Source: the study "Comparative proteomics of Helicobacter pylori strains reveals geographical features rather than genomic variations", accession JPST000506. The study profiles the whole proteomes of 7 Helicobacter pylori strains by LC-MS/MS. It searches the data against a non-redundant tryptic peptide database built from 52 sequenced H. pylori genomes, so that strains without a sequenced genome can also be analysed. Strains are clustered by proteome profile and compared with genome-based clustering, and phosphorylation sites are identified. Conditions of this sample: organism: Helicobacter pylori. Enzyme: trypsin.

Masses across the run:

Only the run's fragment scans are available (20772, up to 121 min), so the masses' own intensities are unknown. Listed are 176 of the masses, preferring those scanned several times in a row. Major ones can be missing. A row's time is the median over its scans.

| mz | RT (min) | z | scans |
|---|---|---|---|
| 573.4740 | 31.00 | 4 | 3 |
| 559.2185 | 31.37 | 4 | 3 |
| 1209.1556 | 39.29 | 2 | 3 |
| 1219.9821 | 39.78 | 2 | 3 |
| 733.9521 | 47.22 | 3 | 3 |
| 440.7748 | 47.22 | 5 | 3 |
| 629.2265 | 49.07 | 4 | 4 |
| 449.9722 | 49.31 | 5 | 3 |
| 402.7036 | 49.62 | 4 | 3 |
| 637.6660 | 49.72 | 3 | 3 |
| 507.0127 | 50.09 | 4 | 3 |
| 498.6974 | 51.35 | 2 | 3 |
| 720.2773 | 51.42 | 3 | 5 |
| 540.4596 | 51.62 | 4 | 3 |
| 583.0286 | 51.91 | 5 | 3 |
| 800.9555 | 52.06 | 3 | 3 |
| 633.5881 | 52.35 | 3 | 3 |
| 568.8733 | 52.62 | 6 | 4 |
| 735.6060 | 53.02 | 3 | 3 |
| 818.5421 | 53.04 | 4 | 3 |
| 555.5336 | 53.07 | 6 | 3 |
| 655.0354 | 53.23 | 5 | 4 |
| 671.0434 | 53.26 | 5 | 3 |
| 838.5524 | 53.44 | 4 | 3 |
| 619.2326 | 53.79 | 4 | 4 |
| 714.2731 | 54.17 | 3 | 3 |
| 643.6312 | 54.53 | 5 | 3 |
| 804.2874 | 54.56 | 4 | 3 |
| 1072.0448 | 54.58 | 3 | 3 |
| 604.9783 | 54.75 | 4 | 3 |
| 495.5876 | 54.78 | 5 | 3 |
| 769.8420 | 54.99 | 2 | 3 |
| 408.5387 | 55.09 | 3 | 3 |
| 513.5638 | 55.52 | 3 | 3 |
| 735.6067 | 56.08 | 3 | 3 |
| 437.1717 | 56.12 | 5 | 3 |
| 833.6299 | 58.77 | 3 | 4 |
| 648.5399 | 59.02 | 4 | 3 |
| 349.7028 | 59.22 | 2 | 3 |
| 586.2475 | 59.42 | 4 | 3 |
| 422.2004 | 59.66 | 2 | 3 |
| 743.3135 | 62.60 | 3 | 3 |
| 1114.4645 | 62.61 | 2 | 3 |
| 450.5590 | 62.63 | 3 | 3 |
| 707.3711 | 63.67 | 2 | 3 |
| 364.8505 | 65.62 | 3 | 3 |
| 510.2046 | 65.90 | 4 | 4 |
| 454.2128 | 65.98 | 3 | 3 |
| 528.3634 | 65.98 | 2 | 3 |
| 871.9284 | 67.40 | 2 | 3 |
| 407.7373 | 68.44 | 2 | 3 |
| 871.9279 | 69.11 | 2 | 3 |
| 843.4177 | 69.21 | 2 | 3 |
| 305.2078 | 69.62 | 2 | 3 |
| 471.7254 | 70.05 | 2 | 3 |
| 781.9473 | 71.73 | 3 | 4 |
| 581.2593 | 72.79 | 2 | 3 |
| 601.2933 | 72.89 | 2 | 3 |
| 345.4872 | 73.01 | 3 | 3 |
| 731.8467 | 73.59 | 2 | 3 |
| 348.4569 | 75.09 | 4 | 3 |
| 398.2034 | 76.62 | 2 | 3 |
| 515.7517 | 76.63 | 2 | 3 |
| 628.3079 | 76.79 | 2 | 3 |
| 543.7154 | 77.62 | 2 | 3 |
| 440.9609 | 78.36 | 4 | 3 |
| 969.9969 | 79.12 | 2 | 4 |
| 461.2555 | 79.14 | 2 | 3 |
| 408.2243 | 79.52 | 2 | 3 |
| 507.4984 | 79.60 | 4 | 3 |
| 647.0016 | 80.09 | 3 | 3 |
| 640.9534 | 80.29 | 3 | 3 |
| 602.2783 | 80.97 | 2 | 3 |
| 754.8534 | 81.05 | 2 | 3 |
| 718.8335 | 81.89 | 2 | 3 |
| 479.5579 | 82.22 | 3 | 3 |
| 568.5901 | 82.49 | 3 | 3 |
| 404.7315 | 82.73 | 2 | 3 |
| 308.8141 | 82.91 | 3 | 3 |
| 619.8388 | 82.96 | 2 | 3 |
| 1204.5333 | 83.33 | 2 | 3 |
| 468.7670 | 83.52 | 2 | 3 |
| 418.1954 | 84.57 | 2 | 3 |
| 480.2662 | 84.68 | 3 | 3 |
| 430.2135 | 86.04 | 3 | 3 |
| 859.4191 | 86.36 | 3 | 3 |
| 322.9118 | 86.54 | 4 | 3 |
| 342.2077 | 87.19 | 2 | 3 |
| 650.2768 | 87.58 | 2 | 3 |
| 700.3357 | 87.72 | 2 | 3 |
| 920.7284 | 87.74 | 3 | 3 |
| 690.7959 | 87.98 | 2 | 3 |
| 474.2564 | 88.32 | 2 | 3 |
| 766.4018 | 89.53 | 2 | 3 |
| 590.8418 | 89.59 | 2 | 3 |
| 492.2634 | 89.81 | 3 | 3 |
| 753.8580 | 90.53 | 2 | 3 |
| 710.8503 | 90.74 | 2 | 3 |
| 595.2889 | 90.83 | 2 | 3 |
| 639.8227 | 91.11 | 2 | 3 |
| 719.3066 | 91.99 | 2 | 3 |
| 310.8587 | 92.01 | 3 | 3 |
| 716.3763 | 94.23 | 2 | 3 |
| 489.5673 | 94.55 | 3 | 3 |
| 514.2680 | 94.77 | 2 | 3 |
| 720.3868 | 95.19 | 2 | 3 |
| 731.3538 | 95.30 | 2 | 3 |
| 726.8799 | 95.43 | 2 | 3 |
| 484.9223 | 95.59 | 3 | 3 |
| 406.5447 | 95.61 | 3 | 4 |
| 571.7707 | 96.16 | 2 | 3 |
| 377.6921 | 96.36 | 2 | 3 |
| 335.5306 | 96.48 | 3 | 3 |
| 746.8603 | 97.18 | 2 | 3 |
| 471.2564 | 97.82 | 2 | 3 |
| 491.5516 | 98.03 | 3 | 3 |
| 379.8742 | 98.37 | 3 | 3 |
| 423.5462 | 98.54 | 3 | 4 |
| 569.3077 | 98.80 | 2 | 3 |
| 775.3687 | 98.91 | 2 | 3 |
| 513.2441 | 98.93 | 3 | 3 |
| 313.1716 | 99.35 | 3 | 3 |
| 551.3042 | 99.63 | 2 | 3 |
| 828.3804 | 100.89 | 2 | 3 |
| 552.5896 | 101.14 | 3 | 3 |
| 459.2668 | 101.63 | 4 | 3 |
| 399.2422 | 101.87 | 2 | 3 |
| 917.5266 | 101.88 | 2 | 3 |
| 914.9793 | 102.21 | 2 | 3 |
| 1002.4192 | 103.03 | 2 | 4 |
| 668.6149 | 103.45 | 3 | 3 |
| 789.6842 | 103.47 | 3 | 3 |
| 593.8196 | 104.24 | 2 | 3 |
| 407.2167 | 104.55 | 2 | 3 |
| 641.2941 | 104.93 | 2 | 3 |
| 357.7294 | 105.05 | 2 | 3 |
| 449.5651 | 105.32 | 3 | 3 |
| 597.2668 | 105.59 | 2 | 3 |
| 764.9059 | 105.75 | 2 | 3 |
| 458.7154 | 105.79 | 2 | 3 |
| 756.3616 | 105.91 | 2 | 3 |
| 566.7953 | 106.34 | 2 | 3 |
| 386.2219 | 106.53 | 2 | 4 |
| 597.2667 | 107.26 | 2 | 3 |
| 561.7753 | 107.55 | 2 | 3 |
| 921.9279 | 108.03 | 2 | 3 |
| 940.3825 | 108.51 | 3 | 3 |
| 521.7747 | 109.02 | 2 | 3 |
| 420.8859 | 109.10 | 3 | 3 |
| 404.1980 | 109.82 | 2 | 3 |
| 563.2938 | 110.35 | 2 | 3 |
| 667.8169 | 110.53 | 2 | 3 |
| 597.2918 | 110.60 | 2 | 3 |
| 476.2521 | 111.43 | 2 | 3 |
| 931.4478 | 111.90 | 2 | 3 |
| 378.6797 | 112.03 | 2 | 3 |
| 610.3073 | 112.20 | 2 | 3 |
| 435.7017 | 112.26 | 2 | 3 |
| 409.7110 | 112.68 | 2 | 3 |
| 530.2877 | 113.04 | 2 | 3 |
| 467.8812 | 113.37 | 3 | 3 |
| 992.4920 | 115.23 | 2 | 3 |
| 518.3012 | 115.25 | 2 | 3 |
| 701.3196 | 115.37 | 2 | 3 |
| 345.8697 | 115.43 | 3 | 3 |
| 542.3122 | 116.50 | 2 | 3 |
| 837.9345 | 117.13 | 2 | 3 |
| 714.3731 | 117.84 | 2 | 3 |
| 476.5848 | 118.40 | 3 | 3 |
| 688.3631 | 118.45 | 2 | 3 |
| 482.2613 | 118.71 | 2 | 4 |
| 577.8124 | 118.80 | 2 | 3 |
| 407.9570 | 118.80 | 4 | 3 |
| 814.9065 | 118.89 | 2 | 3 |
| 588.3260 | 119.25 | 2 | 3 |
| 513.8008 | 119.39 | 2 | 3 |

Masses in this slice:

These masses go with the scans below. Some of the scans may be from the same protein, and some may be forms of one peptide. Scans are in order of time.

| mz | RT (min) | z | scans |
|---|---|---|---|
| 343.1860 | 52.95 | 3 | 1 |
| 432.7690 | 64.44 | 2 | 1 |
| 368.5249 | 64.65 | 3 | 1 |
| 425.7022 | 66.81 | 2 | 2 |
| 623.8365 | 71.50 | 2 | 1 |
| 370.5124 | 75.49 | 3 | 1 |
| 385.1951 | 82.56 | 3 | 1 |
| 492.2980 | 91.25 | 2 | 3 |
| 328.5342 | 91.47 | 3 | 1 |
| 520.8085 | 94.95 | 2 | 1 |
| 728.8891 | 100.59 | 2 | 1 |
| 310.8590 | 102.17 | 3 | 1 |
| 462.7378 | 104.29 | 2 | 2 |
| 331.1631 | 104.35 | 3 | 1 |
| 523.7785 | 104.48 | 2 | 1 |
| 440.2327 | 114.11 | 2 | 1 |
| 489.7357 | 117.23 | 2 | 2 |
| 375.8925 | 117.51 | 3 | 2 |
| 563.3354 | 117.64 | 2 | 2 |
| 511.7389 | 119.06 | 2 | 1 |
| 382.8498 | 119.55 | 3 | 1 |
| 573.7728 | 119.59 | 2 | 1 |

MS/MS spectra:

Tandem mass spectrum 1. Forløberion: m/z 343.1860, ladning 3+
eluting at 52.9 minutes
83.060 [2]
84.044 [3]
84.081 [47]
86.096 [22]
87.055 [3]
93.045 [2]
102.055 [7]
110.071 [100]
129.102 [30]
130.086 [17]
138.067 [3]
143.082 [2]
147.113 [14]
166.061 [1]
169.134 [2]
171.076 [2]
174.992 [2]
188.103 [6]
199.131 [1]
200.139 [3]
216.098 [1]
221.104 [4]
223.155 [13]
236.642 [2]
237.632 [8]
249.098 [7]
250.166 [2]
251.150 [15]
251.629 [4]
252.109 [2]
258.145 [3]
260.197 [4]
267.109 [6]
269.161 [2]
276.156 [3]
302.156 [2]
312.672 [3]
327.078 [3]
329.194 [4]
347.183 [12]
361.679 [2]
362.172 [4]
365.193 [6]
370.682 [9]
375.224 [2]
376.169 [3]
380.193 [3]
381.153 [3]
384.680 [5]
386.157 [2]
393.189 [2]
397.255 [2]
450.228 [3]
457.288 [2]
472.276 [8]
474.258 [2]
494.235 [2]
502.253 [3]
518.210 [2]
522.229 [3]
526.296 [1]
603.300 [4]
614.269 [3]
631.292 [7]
Marked peaks:
147.11: y1
260.20: y2
397.26: y3
199.13: y3 2+
526.30: y4
251.15: b2
365.19: b3
502.25: b4
251.63: b4 2+
631.29: b5
384.68: b6 2+
129.10: y1-H2O
130.09: y1-NH3
347.18: b3-H2O
614.27: b5-NH3
376.17: b6-NH3 2+
223.16: a2
474.26: a4
603.30: a5
249.10: internal HE-H2O
252.11: internal NH
267.11: internal HE
380.19: internal EHL
381.15: internal NHE
494.24: internal LNHE
518.21: internal NHEH
84.04: immonium E-H2O
84.08: immonium K-NH3
86.10: immonium L/I
87.06: immonium N
102.06: immonium E
110.07: immonium H
Candidates:
- HLNHEHLK: almost certain
From: GlutamylGlutaminyl-tRNA synthetase (gltX2, O25360)

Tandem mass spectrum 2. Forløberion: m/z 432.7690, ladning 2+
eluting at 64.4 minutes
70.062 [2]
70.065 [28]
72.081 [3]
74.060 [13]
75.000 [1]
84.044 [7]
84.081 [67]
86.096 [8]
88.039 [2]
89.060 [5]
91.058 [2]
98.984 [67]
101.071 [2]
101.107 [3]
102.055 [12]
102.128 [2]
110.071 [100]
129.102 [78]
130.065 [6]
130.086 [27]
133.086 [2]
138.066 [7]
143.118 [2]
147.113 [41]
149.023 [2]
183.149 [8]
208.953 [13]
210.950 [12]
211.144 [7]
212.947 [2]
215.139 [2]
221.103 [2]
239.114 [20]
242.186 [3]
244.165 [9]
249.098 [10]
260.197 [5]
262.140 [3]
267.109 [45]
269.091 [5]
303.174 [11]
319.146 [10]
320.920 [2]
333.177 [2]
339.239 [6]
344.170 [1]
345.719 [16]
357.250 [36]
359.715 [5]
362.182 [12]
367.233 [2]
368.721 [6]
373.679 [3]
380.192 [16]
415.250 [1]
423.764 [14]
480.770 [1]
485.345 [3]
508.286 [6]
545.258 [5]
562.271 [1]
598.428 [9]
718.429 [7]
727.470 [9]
Marked peaks:
147.11: y1
260.20: y2
357.25: y3
485.35: y4
598.43: y5
727.47: y6
267.11: b2
380.19: b3
508.29: b4
303.17: b5 2+
718.43: b6
359.72: b6 2+
129.10: y1-H2O
130.09: y1-NH3
242.19: y2-H2O
339.24: y3-H2O
249.10: b2-H2O
362.18: b3-H2O
239.11: a2
423.76: prec-H2O 2+
183.15: internal PL-CO
211.14: internal PL
70.07: immonium P
84.04: immonium E-H2O
84.08: immonium K-NH3
86.10: immonium L/I
101.11: immonium K
102.06: immonium E
110.07: immonium H
Candidates:
- HEIKPLK: almost certain
From: Phosphomannomutase/phosphoglucomutase (F7218_03775, A0A7K1P058)

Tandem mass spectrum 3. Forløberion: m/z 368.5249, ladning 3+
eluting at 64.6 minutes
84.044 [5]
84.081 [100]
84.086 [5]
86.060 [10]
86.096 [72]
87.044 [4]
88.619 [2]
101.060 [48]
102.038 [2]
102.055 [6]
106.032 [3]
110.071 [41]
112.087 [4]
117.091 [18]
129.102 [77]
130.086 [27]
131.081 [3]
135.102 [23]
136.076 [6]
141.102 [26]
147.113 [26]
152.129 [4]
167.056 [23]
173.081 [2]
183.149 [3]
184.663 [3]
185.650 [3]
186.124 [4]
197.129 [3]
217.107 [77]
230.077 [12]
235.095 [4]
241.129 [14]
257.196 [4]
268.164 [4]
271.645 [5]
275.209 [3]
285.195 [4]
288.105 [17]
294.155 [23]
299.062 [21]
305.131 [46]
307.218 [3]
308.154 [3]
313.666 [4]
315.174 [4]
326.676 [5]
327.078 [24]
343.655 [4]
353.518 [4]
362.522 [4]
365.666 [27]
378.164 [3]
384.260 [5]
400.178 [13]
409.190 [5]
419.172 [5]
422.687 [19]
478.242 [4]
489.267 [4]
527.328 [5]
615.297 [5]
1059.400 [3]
Marked peaks: nothing assigned
Candidates: not identified

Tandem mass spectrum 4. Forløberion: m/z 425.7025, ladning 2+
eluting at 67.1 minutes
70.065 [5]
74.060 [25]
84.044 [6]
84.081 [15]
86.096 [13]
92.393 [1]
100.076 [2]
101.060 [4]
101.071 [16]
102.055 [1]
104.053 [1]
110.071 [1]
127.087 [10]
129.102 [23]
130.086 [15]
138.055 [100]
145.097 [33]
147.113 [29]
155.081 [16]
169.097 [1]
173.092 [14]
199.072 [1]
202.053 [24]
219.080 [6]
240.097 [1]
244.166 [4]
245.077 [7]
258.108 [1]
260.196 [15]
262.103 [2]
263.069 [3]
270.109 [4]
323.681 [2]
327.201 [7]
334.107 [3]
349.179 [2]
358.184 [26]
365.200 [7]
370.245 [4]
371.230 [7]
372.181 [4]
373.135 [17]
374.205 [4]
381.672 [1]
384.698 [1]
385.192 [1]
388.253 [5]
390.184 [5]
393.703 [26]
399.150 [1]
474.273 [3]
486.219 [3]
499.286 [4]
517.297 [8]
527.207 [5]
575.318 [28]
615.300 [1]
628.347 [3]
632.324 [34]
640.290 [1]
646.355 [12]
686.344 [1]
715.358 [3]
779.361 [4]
Marked peaks:
147.11: y1
260.20: y2
388.25: y3
517.30: y4
632.32: y5
779.36: y6
390.18: y6 2+
219.08: b2
334.11: b3
129.10: y1-H2O
130.09: y1-NH3
370.25: y3-H2O
371.23: y3-NH3
499.29: y4-H2O
615.30: y5-NH3
715.36: y6-CH4SO
358.18: y6-CH4SO 2+
381.67: y6-NH3 2+
155.08: b2-CH4SO
270.11: b3-CH4SO
399.15: b4-CH4SO
527.21: b5-CH4SO
640.29: b6-CH4SO
393.70: prec-CH4SO 2+
373.14: internal DEQ
486.22: internal DEQI
84.04: immonium E-H2O
84.08: immonium K-NH3
86.10: immonium L/I
101.07: immonium Q
102.06: immonium E
104.05: immonium M
Candidates:
- AM(ox)DEQIK: about even
- AM(ox)DEQLK: about even
The sequence fits with Ile and with Leu.
From: Flagellin A (flaA, P0A0S1) (or a close relative)

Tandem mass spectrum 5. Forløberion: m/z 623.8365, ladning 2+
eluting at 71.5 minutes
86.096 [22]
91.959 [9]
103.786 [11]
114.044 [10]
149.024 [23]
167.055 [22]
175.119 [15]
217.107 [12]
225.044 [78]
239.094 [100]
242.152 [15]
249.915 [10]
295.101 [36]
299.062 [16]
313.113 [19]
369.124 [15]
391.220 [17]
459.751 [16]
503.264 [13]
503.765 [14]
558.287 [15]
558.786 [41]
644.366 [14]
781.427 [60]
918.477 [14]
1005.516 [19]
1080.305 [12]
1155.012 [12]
Marked peaks:
175.12: y1
644.37: y5
781.43: y6
391.22: y6 2+
918.48: y7
459.75: y7 2+
1005.52: y8
503.26: y8 2+
242.15: b2
558.29: y9-H2O 2+
558.79: y9-NH3 2+
86.10: immonium L/I
503.77: y8 2+ iso1
Candidates:
- IQSHHQEVLR: almost certain
From: GlutamylGlutaminyl-tRNA synthetase (gltX2, O25360)

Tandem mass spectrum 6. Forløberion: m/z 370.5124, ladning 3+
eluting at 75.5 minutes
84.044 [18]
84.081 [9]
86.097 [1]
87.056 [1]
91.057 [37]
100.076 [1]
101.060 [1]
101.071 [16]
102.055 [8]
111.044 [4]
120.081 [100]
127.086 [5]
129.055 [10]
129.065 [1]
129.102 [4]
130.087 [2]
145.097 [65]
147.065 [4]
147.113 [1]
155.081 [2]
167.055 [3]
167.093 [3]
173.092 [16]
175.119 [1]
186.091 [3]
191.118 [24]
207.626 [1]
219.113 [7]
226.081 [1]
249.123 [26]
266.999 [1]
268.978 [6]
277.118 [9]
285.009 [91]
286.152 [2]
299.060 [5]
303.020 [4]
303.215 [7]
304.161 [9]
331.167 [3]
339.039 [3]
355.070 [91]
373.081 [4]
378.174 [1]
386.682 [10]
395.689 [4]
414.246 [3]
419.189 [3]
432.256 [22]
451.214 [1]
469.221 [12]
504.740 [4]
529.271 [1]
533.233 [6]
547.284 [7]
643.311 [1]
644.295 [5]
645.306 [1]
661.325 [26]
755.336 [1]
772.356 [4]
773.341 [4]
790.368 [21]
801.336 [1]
Marked peaks:
147.11: y1
303.22: y2
432.26: y3
547.28: y4
661.33: y5
331.17: y5 2+
790.37: y6
395.69: y6 2+
469.22: y7 2+
504.74: y8 2+
173.09: b2
129.10: y1-H2O
130.09: y1-NH3
414.25: y3-H2O
207.63: y3-H2O 2+
529.27: y4-H2O
643.31: y5-H2O
644.30: y5-NH3
772.36: y6-H2O
773.34: y6-NH3
386.68: y6-H2O 2+
155.08: b2-H2O
145.10: a2
191.12: internal AF-CO
219.11: internal AF
249.12: internal FE-CO
277.12: internal FE
286.15: internal ER
84.04: immonium E-H2O
84.08: immonium K-NH3
87.06: immonium N
102.06: immonium E
120.08: immonium F
Candidates:
- TAFENDERK: almost certain
From: Short-chain oxidoreductase (BCM300_00931, A0A238GVV0)

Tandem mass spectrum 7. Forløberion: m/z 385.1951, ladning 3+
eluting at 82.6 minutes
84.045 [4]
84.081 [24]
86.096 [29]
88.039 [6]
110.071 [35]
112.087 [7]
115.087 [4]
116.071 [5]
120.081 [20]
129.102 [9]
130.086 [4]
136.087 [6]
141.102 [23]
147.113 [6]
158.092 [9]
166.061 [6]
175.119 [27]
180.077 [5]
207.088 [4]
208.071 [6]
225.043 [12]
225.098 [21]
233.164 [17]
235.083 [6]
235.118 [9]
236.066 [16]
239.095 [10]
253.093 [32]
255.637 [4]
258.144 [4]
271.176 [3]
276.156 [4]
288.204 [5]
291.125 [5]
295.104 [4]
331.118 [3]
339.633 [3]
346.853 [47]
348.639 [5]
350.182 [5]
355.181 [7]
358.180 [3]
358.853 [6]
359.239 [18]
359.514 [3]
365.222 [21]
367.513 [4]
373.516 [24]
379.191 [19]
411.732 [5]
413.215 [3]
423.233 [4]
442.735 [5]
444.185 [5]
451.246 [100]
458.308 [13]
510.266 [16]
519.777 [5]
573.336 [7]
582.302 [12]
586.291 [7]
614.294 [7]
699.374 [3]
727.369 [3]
Marked peaks:
175.12: y1
288.20: y2
359.24: y3
458.31: y4
573.34: y5
365.22: y6 2+
451.25: y8 2+
519.78: y9 2+
346.85: y9 3+
253.09: b2
291.13: b5 2+
348.64: b6 2+
158.09: y1-NH3
271.18: y2-NH3
442.74: y8-NH3 2+
235.08: b2-H2O
339.63: b6-H2O 2+
88.04: a1
225.10: a2
379.19: prec-H2O 3+
444.19: internal GDRD
86.10: immonium L/I
110.07: immonium H
112.09: immonium R-NH3
Candidates:
- DHGDRDVALR: almost certain
From: Histidine--tRNA ligase (hisS, P56455)

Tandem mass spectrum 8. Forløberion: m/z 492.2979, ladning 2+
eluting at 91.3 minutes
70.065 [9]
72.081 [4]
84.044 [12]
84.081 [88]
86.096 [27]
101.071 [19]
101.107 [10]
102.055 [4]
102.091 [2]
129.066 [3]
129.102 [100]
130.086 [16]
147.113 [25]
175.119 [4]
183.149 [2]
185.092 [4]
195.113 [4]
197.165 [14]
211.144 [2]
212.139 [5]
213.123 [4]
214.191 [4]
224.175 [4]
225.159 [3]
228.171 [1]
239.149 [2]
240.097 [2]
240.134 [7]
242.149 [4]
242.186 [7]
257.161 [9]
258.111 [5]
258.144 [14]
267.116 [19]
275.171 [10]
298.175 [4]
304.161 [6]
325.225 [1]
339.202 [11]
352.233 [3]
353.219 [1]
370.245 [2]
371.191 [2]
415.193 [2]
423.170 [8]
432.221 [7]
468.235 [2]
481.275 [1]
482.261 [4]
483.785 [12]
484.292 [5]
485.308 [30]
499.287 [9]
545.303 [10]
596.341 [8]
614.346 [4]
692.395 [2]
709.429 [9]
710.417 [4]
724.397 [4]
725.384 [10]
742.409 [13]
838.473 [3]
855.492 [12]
Marked peaks:
147.11: y1
275.17: y2
485.31: y4
614.35: y5
742.41: y6
855.49: y7
242.19: b2
370.25: b3
499.29: b4
596.34: b5
709.43: b6
129.10: y1-H2O
130.09: y1-NH3
257.16: y2-H2O
258.14: y2-NH3
724.40: y6-H2O
725.38: y6-NH3
838.47: y7-NH3
224.18: b2-H2O
225.16: b2-NH3
352.23: b3-H2O
353.22: b3-NH3
481.28: b4-H2O
482.26: b4-NH3
692.40: b6-NH3
101.11: a1
214.19: a2
483.79: prec-NH3 2+
183.15: internal PL-CO
211.14: internal PL
240.10: internal QE-H2O
242.15: internal IQ
258.11: internal QE
339.20: internal PLQ
371.19: internal IQE
70.07: immonium P
84.04: immonium E-H2O
84.08: immonium K-NH3
86.10: immonium L/I
101.07: immonium Q
102.06: immonium E
Candidates:
- KIQEPLQK: almost certain
From: Chemotaxis protein (HG562_00790, A0AAE7PHN8)

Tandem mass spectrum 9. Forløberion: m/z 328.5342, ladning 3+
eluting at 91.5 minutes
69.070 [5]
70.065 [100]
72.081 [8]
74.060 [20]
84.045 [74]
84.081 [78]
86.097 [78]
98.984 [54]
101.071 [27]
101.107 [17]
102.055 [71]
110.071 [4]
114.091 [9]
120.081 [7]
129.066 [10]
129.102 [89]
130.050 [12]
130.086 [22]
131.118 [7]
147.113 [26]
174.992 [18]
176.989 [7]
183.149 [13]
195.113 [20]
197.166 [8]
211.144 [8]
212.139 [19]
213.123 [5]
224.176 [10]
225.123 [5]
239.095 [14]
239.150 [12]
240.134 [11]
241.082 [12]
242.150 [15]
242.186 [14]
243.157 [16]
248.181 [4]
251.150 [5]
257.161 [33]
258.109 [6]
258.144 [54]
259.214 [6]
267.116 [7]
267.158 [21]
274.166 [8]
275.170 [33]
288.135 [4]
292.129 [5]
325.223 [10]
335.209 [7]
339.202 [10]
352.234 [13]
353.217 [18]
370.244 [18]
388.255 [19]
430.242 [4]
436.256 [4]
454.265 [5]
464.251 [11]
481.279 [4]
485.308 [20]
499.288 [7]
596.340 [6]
The same neutral mass as scan 8, in a different charge state and at about the same time. Shared peaks include that scan's b2, b3, b4, b5, y1, y2 and y4.
Marked peaks:
147.11: y1
74.06: y1 2+
275.17: y2
388.26: y3
485.31: y4
243.16: y4 2+
242.19: b2
370.24: b3
499.29: b4
596.34: b5
129.10: y1-H2O
130.09: y1-NH3
257.16: y2-H2O
258.14: y2-NH3
224.18: b2-H2O
352.23: b3-H2O
353.22: b3-NH3
481.28: b4-H2O
101.11: a1
339.20: internal PLQ
70.07: immonium P
84.05: immonium E-H2O
84.08: immonium K-NH3
86.10: immonium L/I
101.07: immonium Q
102.06: immonium E
Candidates:
- KIQEPLQK: almost certain
From: Chemotaxis protein (HG562_00790, A0AAE7PHN8)

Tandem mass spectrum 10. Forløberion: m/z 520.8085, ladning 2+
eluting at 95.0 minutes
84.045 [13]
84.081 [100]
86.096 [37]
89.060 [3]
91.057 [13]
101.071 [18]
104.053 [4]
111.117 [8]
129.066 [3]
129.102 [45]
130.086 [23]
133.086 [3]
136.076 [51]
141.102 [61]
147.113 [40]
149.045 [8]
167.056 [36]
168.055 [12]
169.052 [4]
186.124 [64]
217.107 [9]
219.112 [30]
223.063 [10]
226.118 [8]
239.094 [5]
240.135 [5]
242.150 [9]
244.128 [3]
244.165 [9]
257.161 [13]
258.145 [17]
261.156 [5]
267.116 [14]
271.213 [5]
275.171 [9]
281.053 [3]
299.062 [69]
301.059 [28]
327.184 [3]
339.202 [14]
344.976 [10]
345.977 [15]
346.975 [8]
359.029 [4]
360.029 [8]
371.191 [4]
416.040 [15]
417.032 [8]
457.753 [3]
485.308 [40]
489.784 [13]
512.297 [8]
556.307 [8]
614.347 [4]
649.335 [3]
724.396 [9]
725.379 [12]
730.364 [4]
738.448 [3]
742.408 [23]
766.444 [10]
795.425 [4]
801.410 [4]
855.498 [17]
Marked peaks:
147.11: y1
275.17: y2
485.31: y4
614.35: y5
742.41: y6
855.50: y7
556.31: b4
327.18: b5 2+
766.44: b6
129.10: y1-H2O
130.09: y1-NH3
257.16: y2-H2O
258.15: y2-NH3
724.40: y6-H2O
725.38: y6-NH3
271.21: a2
738.45: a6
512.30: prec-NH3 2+
339.20: internal PLQ
371.19: internal IQE
84.05: immonium E-H2O
84.08: immonium K-NH3
86.10: immonium L/I
101.07: immonium Q
Candidates:
- K(cam)IQEPLQK: about even
- (cam)-KIQEPLQK: about even
Localization is not certain.
From: Chemotaxis protein (HG562_00790, A0AAE7PHN8)

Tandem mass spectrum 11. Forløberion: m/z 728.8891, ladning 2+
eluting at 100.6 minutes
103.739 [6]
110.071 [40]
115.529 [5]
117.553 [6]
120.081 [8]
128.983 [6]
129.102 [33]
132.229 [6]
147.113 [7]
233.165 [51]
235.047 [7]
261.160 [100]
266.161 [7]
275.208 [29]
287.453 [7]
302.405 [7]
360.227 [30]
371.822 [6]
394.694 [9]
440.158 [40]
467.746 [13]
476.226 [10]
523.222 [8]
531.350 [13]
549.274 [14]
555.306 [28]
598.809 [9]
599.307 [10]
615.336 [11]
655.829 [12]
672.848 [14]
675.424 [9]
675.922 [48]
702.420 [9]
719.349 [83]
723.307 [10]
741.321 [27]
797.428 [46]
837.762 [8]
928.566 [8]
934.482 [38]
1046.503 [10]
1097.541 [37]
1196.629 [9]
Marked peaks:
147.11: y1
275.21: y2
797.43: y7
934.48: y8
467.75: y8 2+
1097.54: y9
549.27: y9 2+
1196.63: y10
598.81: y10 2+
261.16: b2
360.23: b3
655.83: b11 2+
129.10: y1-H2O
233.17: a2
266.16: internal HK
110.07: immonium H
120.08: immonium F
599.31: y10 2+ iso1
Candidates:
- LFVYHAENAHKK: almost certain
From: Protoporphyrinogen IX oxidase (HP_1484, O26018) (or a close relative)

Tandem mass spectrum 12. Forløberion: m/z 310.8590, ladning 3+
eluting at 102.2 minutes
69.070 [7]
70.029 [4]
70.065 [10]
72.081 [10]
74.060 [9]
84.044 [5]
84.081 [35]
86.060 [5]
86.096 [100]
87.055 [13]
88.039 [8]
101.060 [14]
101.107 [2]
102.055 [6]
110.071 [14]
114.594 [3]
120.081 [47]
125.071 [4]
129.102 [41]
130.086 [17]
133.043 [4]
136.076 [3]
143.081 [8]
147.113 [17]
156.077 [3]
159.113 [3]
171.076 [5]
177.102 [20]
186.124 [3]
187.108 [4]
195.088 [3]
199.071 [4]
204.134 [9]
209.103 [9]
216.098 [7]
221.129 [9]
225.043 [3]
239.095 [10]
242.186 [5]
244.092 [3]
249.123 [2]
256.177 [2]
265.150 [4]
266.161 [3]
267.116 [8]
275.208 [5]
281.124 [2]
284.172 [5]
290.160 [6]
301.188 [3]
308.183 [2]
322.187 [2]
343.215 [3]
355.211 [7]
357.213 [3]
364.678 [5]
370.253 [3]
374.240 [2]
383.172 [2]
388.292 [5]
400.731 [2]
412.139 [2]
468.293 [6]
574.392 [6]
Marked peaks:
147.11: y1
74.06: y1 2+
275.21: y2
388.29: y3
574.39: y5
129.10: y1-H2O
130.09: y1-NH3
343.22: y6-H2O 2+
400.73: y7-NH3 2+
72.08: immonium V
84.04: immonium E-H2O
84.08: immonium K-NH3
86.10: immonium L/I
87.06: immonium N
101.11: immonium K
102.06: immonium E
Candidates:
- INESVLKK: highly likely
From: site-specific DNA-methyltransferase (adenine-specific) (RGC53_01595, A0AAW8XDU5)

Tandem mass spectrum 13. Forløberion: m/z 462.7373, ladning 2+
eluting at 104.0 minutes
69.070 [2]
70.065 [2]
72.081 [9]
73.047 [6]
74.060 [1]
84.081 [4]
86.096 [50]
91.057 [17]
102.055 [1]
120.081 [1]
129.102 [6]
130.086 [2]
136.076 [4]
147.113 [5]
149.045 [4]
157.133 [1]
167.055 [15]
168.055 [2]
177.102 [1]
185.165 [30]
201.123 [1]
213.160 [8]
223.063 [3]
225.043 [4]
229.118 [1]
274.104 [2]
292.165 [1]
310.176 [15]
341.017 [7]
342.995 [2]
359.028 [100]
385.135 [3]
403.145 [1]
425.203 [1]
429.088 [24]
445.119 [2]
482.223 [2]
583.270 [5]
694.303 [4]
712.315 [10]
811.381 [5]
Marked peaks:
147.11: y1
310.18: y2
425.20: y3
482.22: y4
583.27: y5
712.32: y6
811.38: y7
213.16: b2
129.10: y1-H2O
130.09: y1-NH3
292.17: y2-H2O
694.30: y6-H2O
185.17: a2
201.12: internal VE-CO
229.12: internal VE
274.10: internal TGD
403.15: internal ETGD
72.08: immonium V
74.06: immonium T
84.08: immonium K-NH3
86.10: immonium L/I
102.06: immonium E
136.08: immonium Y
Candidates:
- IVETGDYK: almost certain
From: a variant or close relative of Adenosine deaminase (HP_0267, O25046)

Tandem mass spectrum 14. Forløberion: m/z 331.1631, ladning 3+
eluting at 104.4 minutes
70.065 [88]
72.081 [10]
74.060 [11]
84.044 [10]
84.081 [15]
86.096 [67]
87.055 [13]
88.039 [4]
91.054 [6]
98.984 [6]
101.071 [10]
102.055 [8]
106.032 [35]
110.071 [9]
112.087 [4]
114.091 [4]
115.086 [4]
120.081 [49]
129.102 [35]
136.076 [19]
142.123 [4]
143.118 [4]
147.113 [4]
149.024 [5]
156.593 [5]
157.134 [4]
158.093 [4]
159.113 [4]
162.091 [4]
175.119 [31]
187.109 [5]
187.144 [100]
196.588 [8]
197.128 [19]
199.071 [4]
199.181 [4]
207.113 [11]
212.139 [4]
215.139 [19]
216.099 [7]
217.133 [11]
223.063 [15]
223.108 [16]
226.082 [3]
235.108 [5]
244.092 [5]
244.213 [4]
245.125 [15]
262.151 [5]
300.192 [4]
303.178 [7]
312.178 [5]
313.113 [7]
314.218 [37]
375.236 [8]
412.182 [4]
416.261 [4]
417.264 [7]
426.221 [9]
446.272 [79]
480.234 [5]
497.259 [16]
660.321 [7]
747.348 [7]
Marked peaks:
175.12: y1
312.18: y2
156.59: y2 2+
426.22: y3
497.26: y4
660.32: y5
747.35: y6
245.13: b2
158.09: y1-NH3
480.23: y4-NH3
217.13: a2
70.07: immonium P
87.06: immonium N
110.07: immonium H
112.09: immonium R-NH3
120.08: immonium F
136.08: immonium Y
Candidates:
- PFSYANHR: highly likely
From: a variant or close relative of Histidine--tRNA ligase (hisS, P56455)

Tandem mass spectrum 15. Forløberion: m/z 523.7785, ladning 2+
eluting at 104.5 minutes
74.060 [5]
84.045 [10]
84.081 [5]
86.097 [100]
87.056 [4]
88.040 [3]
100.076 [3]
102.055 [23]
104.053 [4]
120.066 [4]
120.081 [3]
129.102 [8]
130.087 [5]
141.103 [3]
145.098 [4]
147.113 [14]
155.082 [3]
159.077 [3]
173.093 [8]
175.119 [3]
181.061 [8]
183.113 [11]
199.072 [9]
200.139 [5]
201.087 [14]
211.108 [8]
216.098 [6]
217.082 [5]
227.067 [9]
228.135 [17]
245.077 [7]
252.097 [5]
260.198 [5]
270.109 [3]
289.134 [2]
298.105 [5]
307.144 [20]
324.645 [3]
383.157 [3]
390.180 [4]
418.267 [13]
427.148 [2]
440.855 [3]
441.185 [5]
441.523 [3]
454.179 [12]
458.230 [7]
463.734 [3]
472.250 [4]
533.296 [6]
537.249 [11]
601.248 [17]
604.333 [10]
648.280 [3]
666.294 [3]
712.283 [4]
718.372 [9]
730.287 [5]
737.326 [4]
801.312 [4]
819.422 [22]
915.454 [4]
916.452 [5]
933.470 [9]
Marked peaks:
147.11: y1
260.20: y2
418.27: y4
533.30: y5
604.33: y6
718.37: y7
819.42: y8
933.47: y9
228.14: b2
129.10: y1-H2O
130.09: y1-NH3
915.45: y9-H2O
916.45: y9-NH3
458.23: y9-H2O 2+
211.11: b2-NH3
200.14: a2
159.08: internal GT
216.10: internal NT
74.06: immonium T
84.08: immonium K-NH3
86.10: immonium L/I
87.06: immonium N
88.04: immonium D
Candidates:
- INTNADGTIK: about even
- LNTNADGTIK: less likely
- LNTNADGTLK: less likely
The sequence fits with Ile and with Leu.
From: Vacuolating cytotoxin autotransporter (vacA, Q60FM8)

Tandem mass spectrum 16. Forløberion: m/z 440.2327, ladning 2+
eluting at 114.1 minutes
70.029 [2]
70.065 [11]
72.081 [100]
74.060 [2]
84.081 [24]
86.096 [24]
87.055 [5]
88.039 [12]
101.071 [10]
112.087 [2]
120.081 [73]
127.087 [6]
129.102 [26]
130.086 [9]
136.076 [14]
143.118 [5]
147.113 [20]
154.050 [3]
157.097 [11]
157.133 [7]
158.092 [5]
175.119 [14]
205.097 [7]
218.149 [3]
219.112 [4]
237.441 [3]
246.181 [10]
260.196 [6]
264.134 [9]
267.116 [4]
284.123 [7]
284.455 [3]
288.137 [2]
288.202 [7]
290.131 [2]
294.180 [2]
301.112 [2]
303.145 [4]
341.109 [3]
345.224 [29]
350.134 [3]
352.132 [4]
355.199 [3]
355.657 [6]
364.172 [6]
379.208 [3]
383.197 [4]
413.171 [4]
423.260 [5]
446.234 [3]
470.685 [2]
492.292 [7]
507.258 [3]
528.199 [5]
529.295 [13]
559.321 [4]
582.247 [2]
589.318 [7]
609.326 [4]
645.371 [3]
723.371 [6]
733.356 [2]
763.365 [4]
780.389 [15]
Marked peaks:
147.11: y1
260.20: y2
423.26: y3
609.33: y5
723.37: y6
780.39: y7
157.10: b2
733.36: b7
130.09: y1-NH3
763.37: y7-NH3
129.10: a2
301.11: internal NGE
350.13: internal GEY
72.08: immonium V
84.08: immonium K-NH3
86.10: immonium L/I
87.06: immonium N
136.08: immonium Y
Candidates:
- VGNGEYLK: highly likely
From: Cell division protein FtsZ (ftsZ, A0A1Q2RL55)

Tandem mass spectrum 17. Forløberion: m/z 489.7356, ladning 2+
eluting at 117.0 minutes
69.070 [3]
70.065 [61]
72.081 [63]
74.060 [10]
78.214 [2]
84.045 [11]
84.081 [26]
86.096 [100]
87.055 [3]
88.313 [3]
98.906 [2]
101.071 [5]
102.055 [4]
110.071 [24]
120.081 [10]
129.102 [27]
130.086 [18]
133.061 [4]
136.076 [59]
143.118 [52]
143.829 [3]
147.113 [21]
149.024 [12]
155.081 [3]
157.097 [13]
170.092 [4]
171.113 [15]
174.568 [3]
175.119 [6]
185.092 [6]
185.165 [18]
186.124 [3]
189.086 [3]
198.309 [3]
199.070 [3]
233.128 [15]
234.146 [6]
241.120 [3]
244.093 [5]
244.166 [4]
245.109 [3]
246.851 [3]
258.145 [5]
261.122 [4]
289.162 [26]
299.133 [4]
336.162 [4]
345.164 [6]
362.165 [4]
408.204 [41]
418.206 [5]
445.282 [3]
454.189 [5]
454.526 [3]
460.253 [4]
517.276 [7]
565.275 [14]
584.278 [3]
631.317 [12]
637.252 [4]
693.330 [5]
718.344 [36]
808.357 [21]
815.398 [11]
Marked peaks:
175.12: y1
289.16: y2
517.28: y4
631.32: y5
718.34: y6
815.40: y7
408.20: y7 2+
261.12: b2
233.13: a2
157.10: internal PS-CO
185.09: internal PS
299.13: internal PSN
70.07: immonium P
86.10: immonium L/I
87.06: immonium N
136.08: immonium Y
Candidates:
- YPSNLDNR: almost certain
From: Agmatine/peptidylarginine deiminase (HG562_00245, A0AAE7P5M7)

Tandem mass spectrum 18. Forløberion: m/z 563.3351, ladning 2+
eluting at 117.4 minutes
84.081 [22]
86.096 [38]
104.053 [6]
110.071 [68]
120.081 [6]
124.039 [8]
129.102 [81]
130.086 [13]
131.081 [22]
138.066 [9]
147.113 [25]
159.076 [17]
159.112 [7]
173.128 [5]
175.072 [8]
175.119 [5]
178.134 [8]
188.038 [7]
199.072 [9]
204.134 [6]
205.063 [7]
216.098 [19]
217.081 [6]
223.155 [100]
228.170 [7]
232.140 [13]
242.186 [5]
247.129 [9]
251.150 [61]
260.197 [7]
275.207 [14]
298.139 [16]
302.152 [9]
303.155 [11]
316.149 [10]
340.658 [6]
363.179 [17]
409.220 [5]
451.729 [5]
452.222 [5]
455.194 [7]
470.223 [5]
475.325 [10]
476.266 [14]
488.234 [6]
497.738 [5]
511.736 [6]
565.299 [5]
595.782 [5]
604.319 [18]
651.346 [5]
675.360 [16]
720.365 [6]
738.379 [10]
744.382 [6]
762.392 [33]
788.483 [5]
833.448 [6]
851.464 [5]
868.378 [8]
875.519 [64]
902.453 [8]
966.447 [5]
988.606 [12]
Marked peaks:
147.11: y1
275.21: y2
475.33: y4
788.48: y7
875.52: y8
988.61: y9
251.15: b2
409.22: b4
651.35: b6
738.38: b7
851.46: b8
129.10: y1-H2O
130.09: y1-NH3
720.37: b7-H2O
833.45: b8-H2O
223.16: a2
131.08: internal SA-CO
159.08: internal SA
199.07: internal ES-H2O
217.08: internal ES
242.19: internal LK
84.08: immonium K-NH3
86.10: immonium L/I
110.07: immonium H
Candidates:
- HISAIESLKK: almost certain
From: a variant or close relative of Cag pathogenicity island protein D (BCM300_00565, A0A238GUH8)

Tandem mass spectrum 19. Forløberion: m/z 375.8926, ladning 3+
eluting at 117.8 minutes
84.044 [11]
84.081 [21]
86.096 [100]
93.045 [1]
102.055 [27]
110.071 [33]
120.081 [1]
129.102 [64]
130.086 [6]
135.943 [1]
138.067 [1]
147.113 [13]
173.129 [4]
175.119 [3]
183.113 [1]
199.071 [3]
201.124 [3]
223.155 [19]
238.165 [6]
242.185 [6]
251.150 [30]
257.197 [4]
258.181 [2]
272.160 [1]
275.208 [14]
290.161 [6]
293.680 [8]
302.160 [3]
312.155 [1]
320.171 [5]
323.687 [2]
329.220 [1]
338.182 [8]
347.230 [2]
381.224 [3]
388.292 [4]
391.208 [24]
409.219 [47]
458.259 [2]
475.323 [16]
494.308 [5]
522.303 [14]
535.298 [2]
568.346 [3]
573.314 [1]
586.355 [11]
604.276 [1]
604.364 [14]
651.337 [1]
The same neutral mass as scan 18, in a different charge state and at about the same time. Recurring here: that scan's b2, b4, y1, y2 and y4.
Marked peaks:
147.11: y1
275.21: y2
388.29: y3
475.32: y4
238.17: y4 2+
604.36: y5
251.15: b2
338.18: b3
409.22: b4
522.30: b5
129.10: y1-H2O
130.09: y1-NH3
257.20: y2-H2O
258.18: y2-NH3
586.36: y5-H2O
293.68: y5-H2O 2+
320.17: b3-H2O
391.21: b4-H2O
223.16: a2
381.22: a4
494.31: a5
173.13: internal IS-CO
183.11: internal IS-H2O
201.12: internal IS
242.19: internal LK
272.16: internal ISA
329.22: internal SLK
458.26: internal ESLK
84.04: immonium E-H2O
84.08: immonium K-NH3
86.10: immonium L/I
102.06: immonium E
110.07: immonium H
Candidates:
- HISAIESLKK: almost certain
From: a variant or close relative of Cag pathogenicity island protein D (BCM300_00565, A0A238GUH8)

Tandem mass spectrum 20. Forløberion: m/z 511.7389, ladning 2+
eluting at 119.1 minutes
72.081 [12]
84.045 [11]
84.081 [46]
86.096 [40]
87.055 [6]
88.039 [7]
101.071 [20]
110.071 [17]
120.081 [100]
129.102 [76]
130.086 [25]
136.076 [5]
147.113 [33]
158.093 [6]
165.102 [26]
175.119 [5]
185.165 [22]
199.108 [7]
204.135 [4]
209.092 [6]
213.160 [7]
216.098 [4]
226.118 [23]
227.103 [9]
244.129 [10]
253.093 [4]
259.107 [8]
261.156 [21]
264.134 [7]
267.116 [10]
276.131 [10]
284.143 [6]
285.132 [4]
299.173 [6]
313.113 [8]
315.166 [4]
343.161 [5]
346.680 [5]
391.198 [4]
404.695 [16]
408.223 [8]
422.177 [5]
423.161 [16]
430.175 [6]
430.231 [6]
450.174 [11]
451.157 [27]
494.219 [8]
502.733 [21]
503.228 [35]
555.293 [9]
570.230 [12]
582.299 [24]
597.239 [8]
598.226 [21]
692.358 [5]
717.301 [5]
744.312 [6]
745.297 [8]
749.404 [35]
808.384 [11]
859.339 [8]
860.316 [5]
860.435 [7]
Marked peaks:
147.11: y1
261.16: y2
408.22: y3
555.29: y4
692.36: y5
346.68: y5 2+
216.10: b2
129.10: y1-H2O
130.09: y1-NH3
244.13: y2-NH3
391.20: y3-NH3
313.11: b3-H2O
450.17: b4-H2O
451.16: b4-NH3
597.24: b5-H2O
598.23: b5-NH3
744.31: b6-H2O
745.30: b6-NH3
859.34: b7-NH3
430.18: b7-NH3 2+
101.07: a1
502.73: prec-H2O 2+
503.23: prec-NH3 2+
253.09: internal DH
285.13: internal HF
84.05: immonium Q-NH3
84.08: immonium K-NH3
87.06: immonium N
88.04: immonium D
110.07: immonium H
120.08: immonium F
Candidates:
- QSDHFFNK: almost certain
From: DUF5644 domain-containing protein (HGK51_02260, A0ABD7CCE0)

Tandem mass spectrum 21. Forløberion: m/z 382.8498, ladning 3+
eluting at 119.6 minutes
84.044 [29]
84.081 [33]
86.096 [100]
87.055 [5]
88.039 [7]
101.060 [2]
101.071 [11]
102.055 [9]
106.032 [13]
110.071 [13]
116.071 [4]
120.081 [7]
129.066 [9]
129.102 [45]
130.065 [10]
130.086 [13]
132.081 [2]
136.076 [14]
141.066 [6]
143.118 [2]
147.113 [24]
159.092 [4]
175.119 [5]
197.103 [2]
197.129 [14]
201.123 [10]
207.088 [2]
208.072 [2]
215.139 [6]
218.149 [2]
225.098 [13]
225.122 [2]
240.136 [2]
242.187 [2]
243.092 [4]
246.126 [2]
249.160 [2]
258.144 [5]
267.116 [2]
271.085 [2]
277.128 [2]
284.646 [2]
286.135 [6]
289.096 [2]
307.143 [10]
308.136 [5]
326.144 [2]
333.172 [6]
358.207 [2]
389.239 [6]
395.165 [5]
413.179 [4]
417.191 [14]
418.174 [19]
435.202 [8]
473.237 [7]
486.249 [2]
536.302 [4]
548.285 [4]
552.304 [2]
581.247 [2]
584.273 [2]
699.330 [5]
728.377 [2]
Marked peaks:
147.11: y1
307.14: y2
435.20: y3
548.29: y4
326.14: b3
413.18: b4
129.10: y1-H2O
130.09: y1-NH3
417.19: y3-H2O
418.17: y3-NH3
308.14: b3-H2O
395.17: b4-H2O
581.25: b5-H2O
84.04: immonium Q-NH3
84.08: immonium K-NH3
86.10: immonium L/I
101.07: immonium Q
110.07: immonium H
159.09: immonium W
Candidates:
- TSHSWIQC(cam)K: almost certain
From: D,D-heptose 1,7-bisphosphate phosphatase (gmhB, A0AAE7P8M9)

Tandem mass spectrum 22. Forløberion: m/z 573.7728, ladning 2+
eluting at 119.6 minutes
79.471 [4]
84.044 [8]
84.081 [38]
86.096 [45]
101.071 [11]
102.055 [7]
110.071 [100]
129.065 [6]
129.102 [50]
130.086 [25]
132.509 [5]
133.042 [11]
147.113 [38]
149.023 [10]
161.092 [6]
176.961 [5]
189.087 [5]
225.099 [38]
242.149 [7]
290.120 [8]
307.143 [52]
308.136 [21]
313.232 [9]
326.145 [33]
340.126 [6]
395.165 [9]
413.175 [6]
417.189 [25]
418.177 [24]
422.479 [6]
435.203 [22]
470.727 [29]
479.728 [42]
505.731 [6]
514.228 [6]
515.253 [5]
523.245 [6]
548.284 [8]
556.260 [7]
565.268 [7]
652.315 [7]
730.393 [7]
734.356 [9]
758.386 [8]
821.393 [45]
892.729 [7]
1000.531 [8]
Same neutral mass as scan 21, at another charge and at about the same time. The peaks in common include that scan's b3, b4, y1, y2, y3 and y4.
Marked peaks:
147.11: y1
307.14: y2
435.20: y3
548.28: y4
734.36: y5
821.39: y6
479.73: y7 2+
523.25: y8 2+
189.09: b2
326.15: b3
413.18: b4
129.10: y1-H2O
130.09: y1-NH3
290.12: y2-NH3
417.19: y3-H2O
418.18: y3-NH3
470.73: y7-H2O 2+
308.14: b3-H2O
395.17: b4-H2O
161.09: a2
225.10: internal SH
242.15: internal IQ
84.04: immonium Q-NH3
84.08: immonium K-NH3
86.10: immonium L/I
101.07: immonium Q
110.07: immonium H
133.04: immonium C(cam)
Candidates:
- TSHSWIQC(cam)K: almost certain
From: D,D-heptose 1,7-bisphosphate phosphatase (gmhB, A0AAE7P8M9)

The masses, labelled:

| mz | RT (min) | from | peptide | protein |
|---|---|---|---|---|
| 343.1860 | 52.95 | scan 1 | HLNHEHLK | gltX2 |
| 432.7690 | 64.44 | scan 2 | HEIKPLK | Phosphomannomutase/phosphoglucomutase (A0A7K1P058) |
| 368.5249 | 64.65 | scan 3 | unknown | - |
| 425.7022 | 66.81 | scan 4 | AM(ox)DEQIK (I or L uncertain) | flaA (or a close relative) |
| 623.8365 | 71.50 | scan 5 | IQSHHQEVLR | gltX2 |
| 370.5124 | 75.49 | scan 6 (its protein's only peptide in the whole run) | TAFENDERK | Short-chain oxidoreductase (A0A238GVV0) (rests on one peptide) |
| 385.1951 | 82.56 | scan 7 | DHGDRDVALR | hisS |
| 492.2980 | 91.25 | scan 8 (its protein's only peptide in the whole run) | KIQEPLQK | Chemotaxis protein (A0AAE7PHN8) (rests on one peptide) |
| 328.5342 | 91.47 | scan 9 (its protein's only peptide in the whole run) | KIQEPLQK | Chemotaxis protein (A0AAE7PHN8) (rests on one peptide) |
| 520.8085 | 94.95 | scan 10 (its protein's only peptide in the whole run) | K(cam)IQEPLQK (site uncertain) | Chemotaxis protein (A0AAE7PHN8) (rests on one peptide) |
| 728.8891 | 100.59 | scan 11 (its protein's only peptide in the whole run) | LFVYHAENAHKK | HP_1484 (or a close relative) (rests on one peptide) |
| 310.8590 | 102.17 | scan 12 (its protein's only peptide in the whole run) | INESVLKK | site-specific DNA-methyltransferase (adenine-specific) (A0AAW8XDU5) (rests on one peptide) |
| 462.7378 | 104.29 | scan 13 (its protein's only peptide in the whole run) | IVETGDYK | a variant or close relative of HP_0267 (rests on one peptide) |
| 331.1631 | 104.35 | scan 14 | PFSYANHR | a variant or close relative of hisS |
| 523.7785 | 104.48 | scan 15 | INTNADGTIK (I or L uncertain) | vacA |
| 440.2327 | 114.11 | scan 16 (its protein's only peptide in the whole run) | VGNGEYLK | ftsZ (rests on one peptide) |
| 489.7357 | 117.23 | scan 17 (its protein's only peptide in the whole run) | YPSNLDNR | Agmatine/peptidylarginine deiminase (A0AAE7P5M7) (rests on one peptide) |
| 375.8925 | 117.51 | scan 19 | HISAIESLKK | a variant or close relative of Cag pathogenicity island protein D (A0A238GUH8) |
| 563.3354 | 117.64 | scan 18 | HISAIESLKK | a variant or close relative of Cag pathogenicity island protein D (A0A238GUH8) |
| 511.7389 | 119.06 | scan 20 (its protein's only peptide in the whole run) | QSDHFFNK | DUF5644 domain-containing protein (A0ABD7CCE0) (rests on one peptide) |
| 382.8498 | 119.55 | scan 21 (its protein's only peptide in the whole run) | TSHSWIQC(cam)K | gmhB (rests on one peptide) |
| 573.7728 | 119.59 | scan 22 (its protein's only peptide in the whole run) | TSHSWIQC(cam)K | gmhB (rests on one peptide) |

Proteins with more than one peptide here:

- Scans 1 and 5: 2 peptides of GlutamylGlutaminyl-tRNA synthetase (gltX2, O25360). These scans cover residues 299-306 and 427-436 of its 439 residues.
- Scans 7 and 14: 2 peptides of Histidine--tRNA ligase (hisS, P56455) or of its close relatives.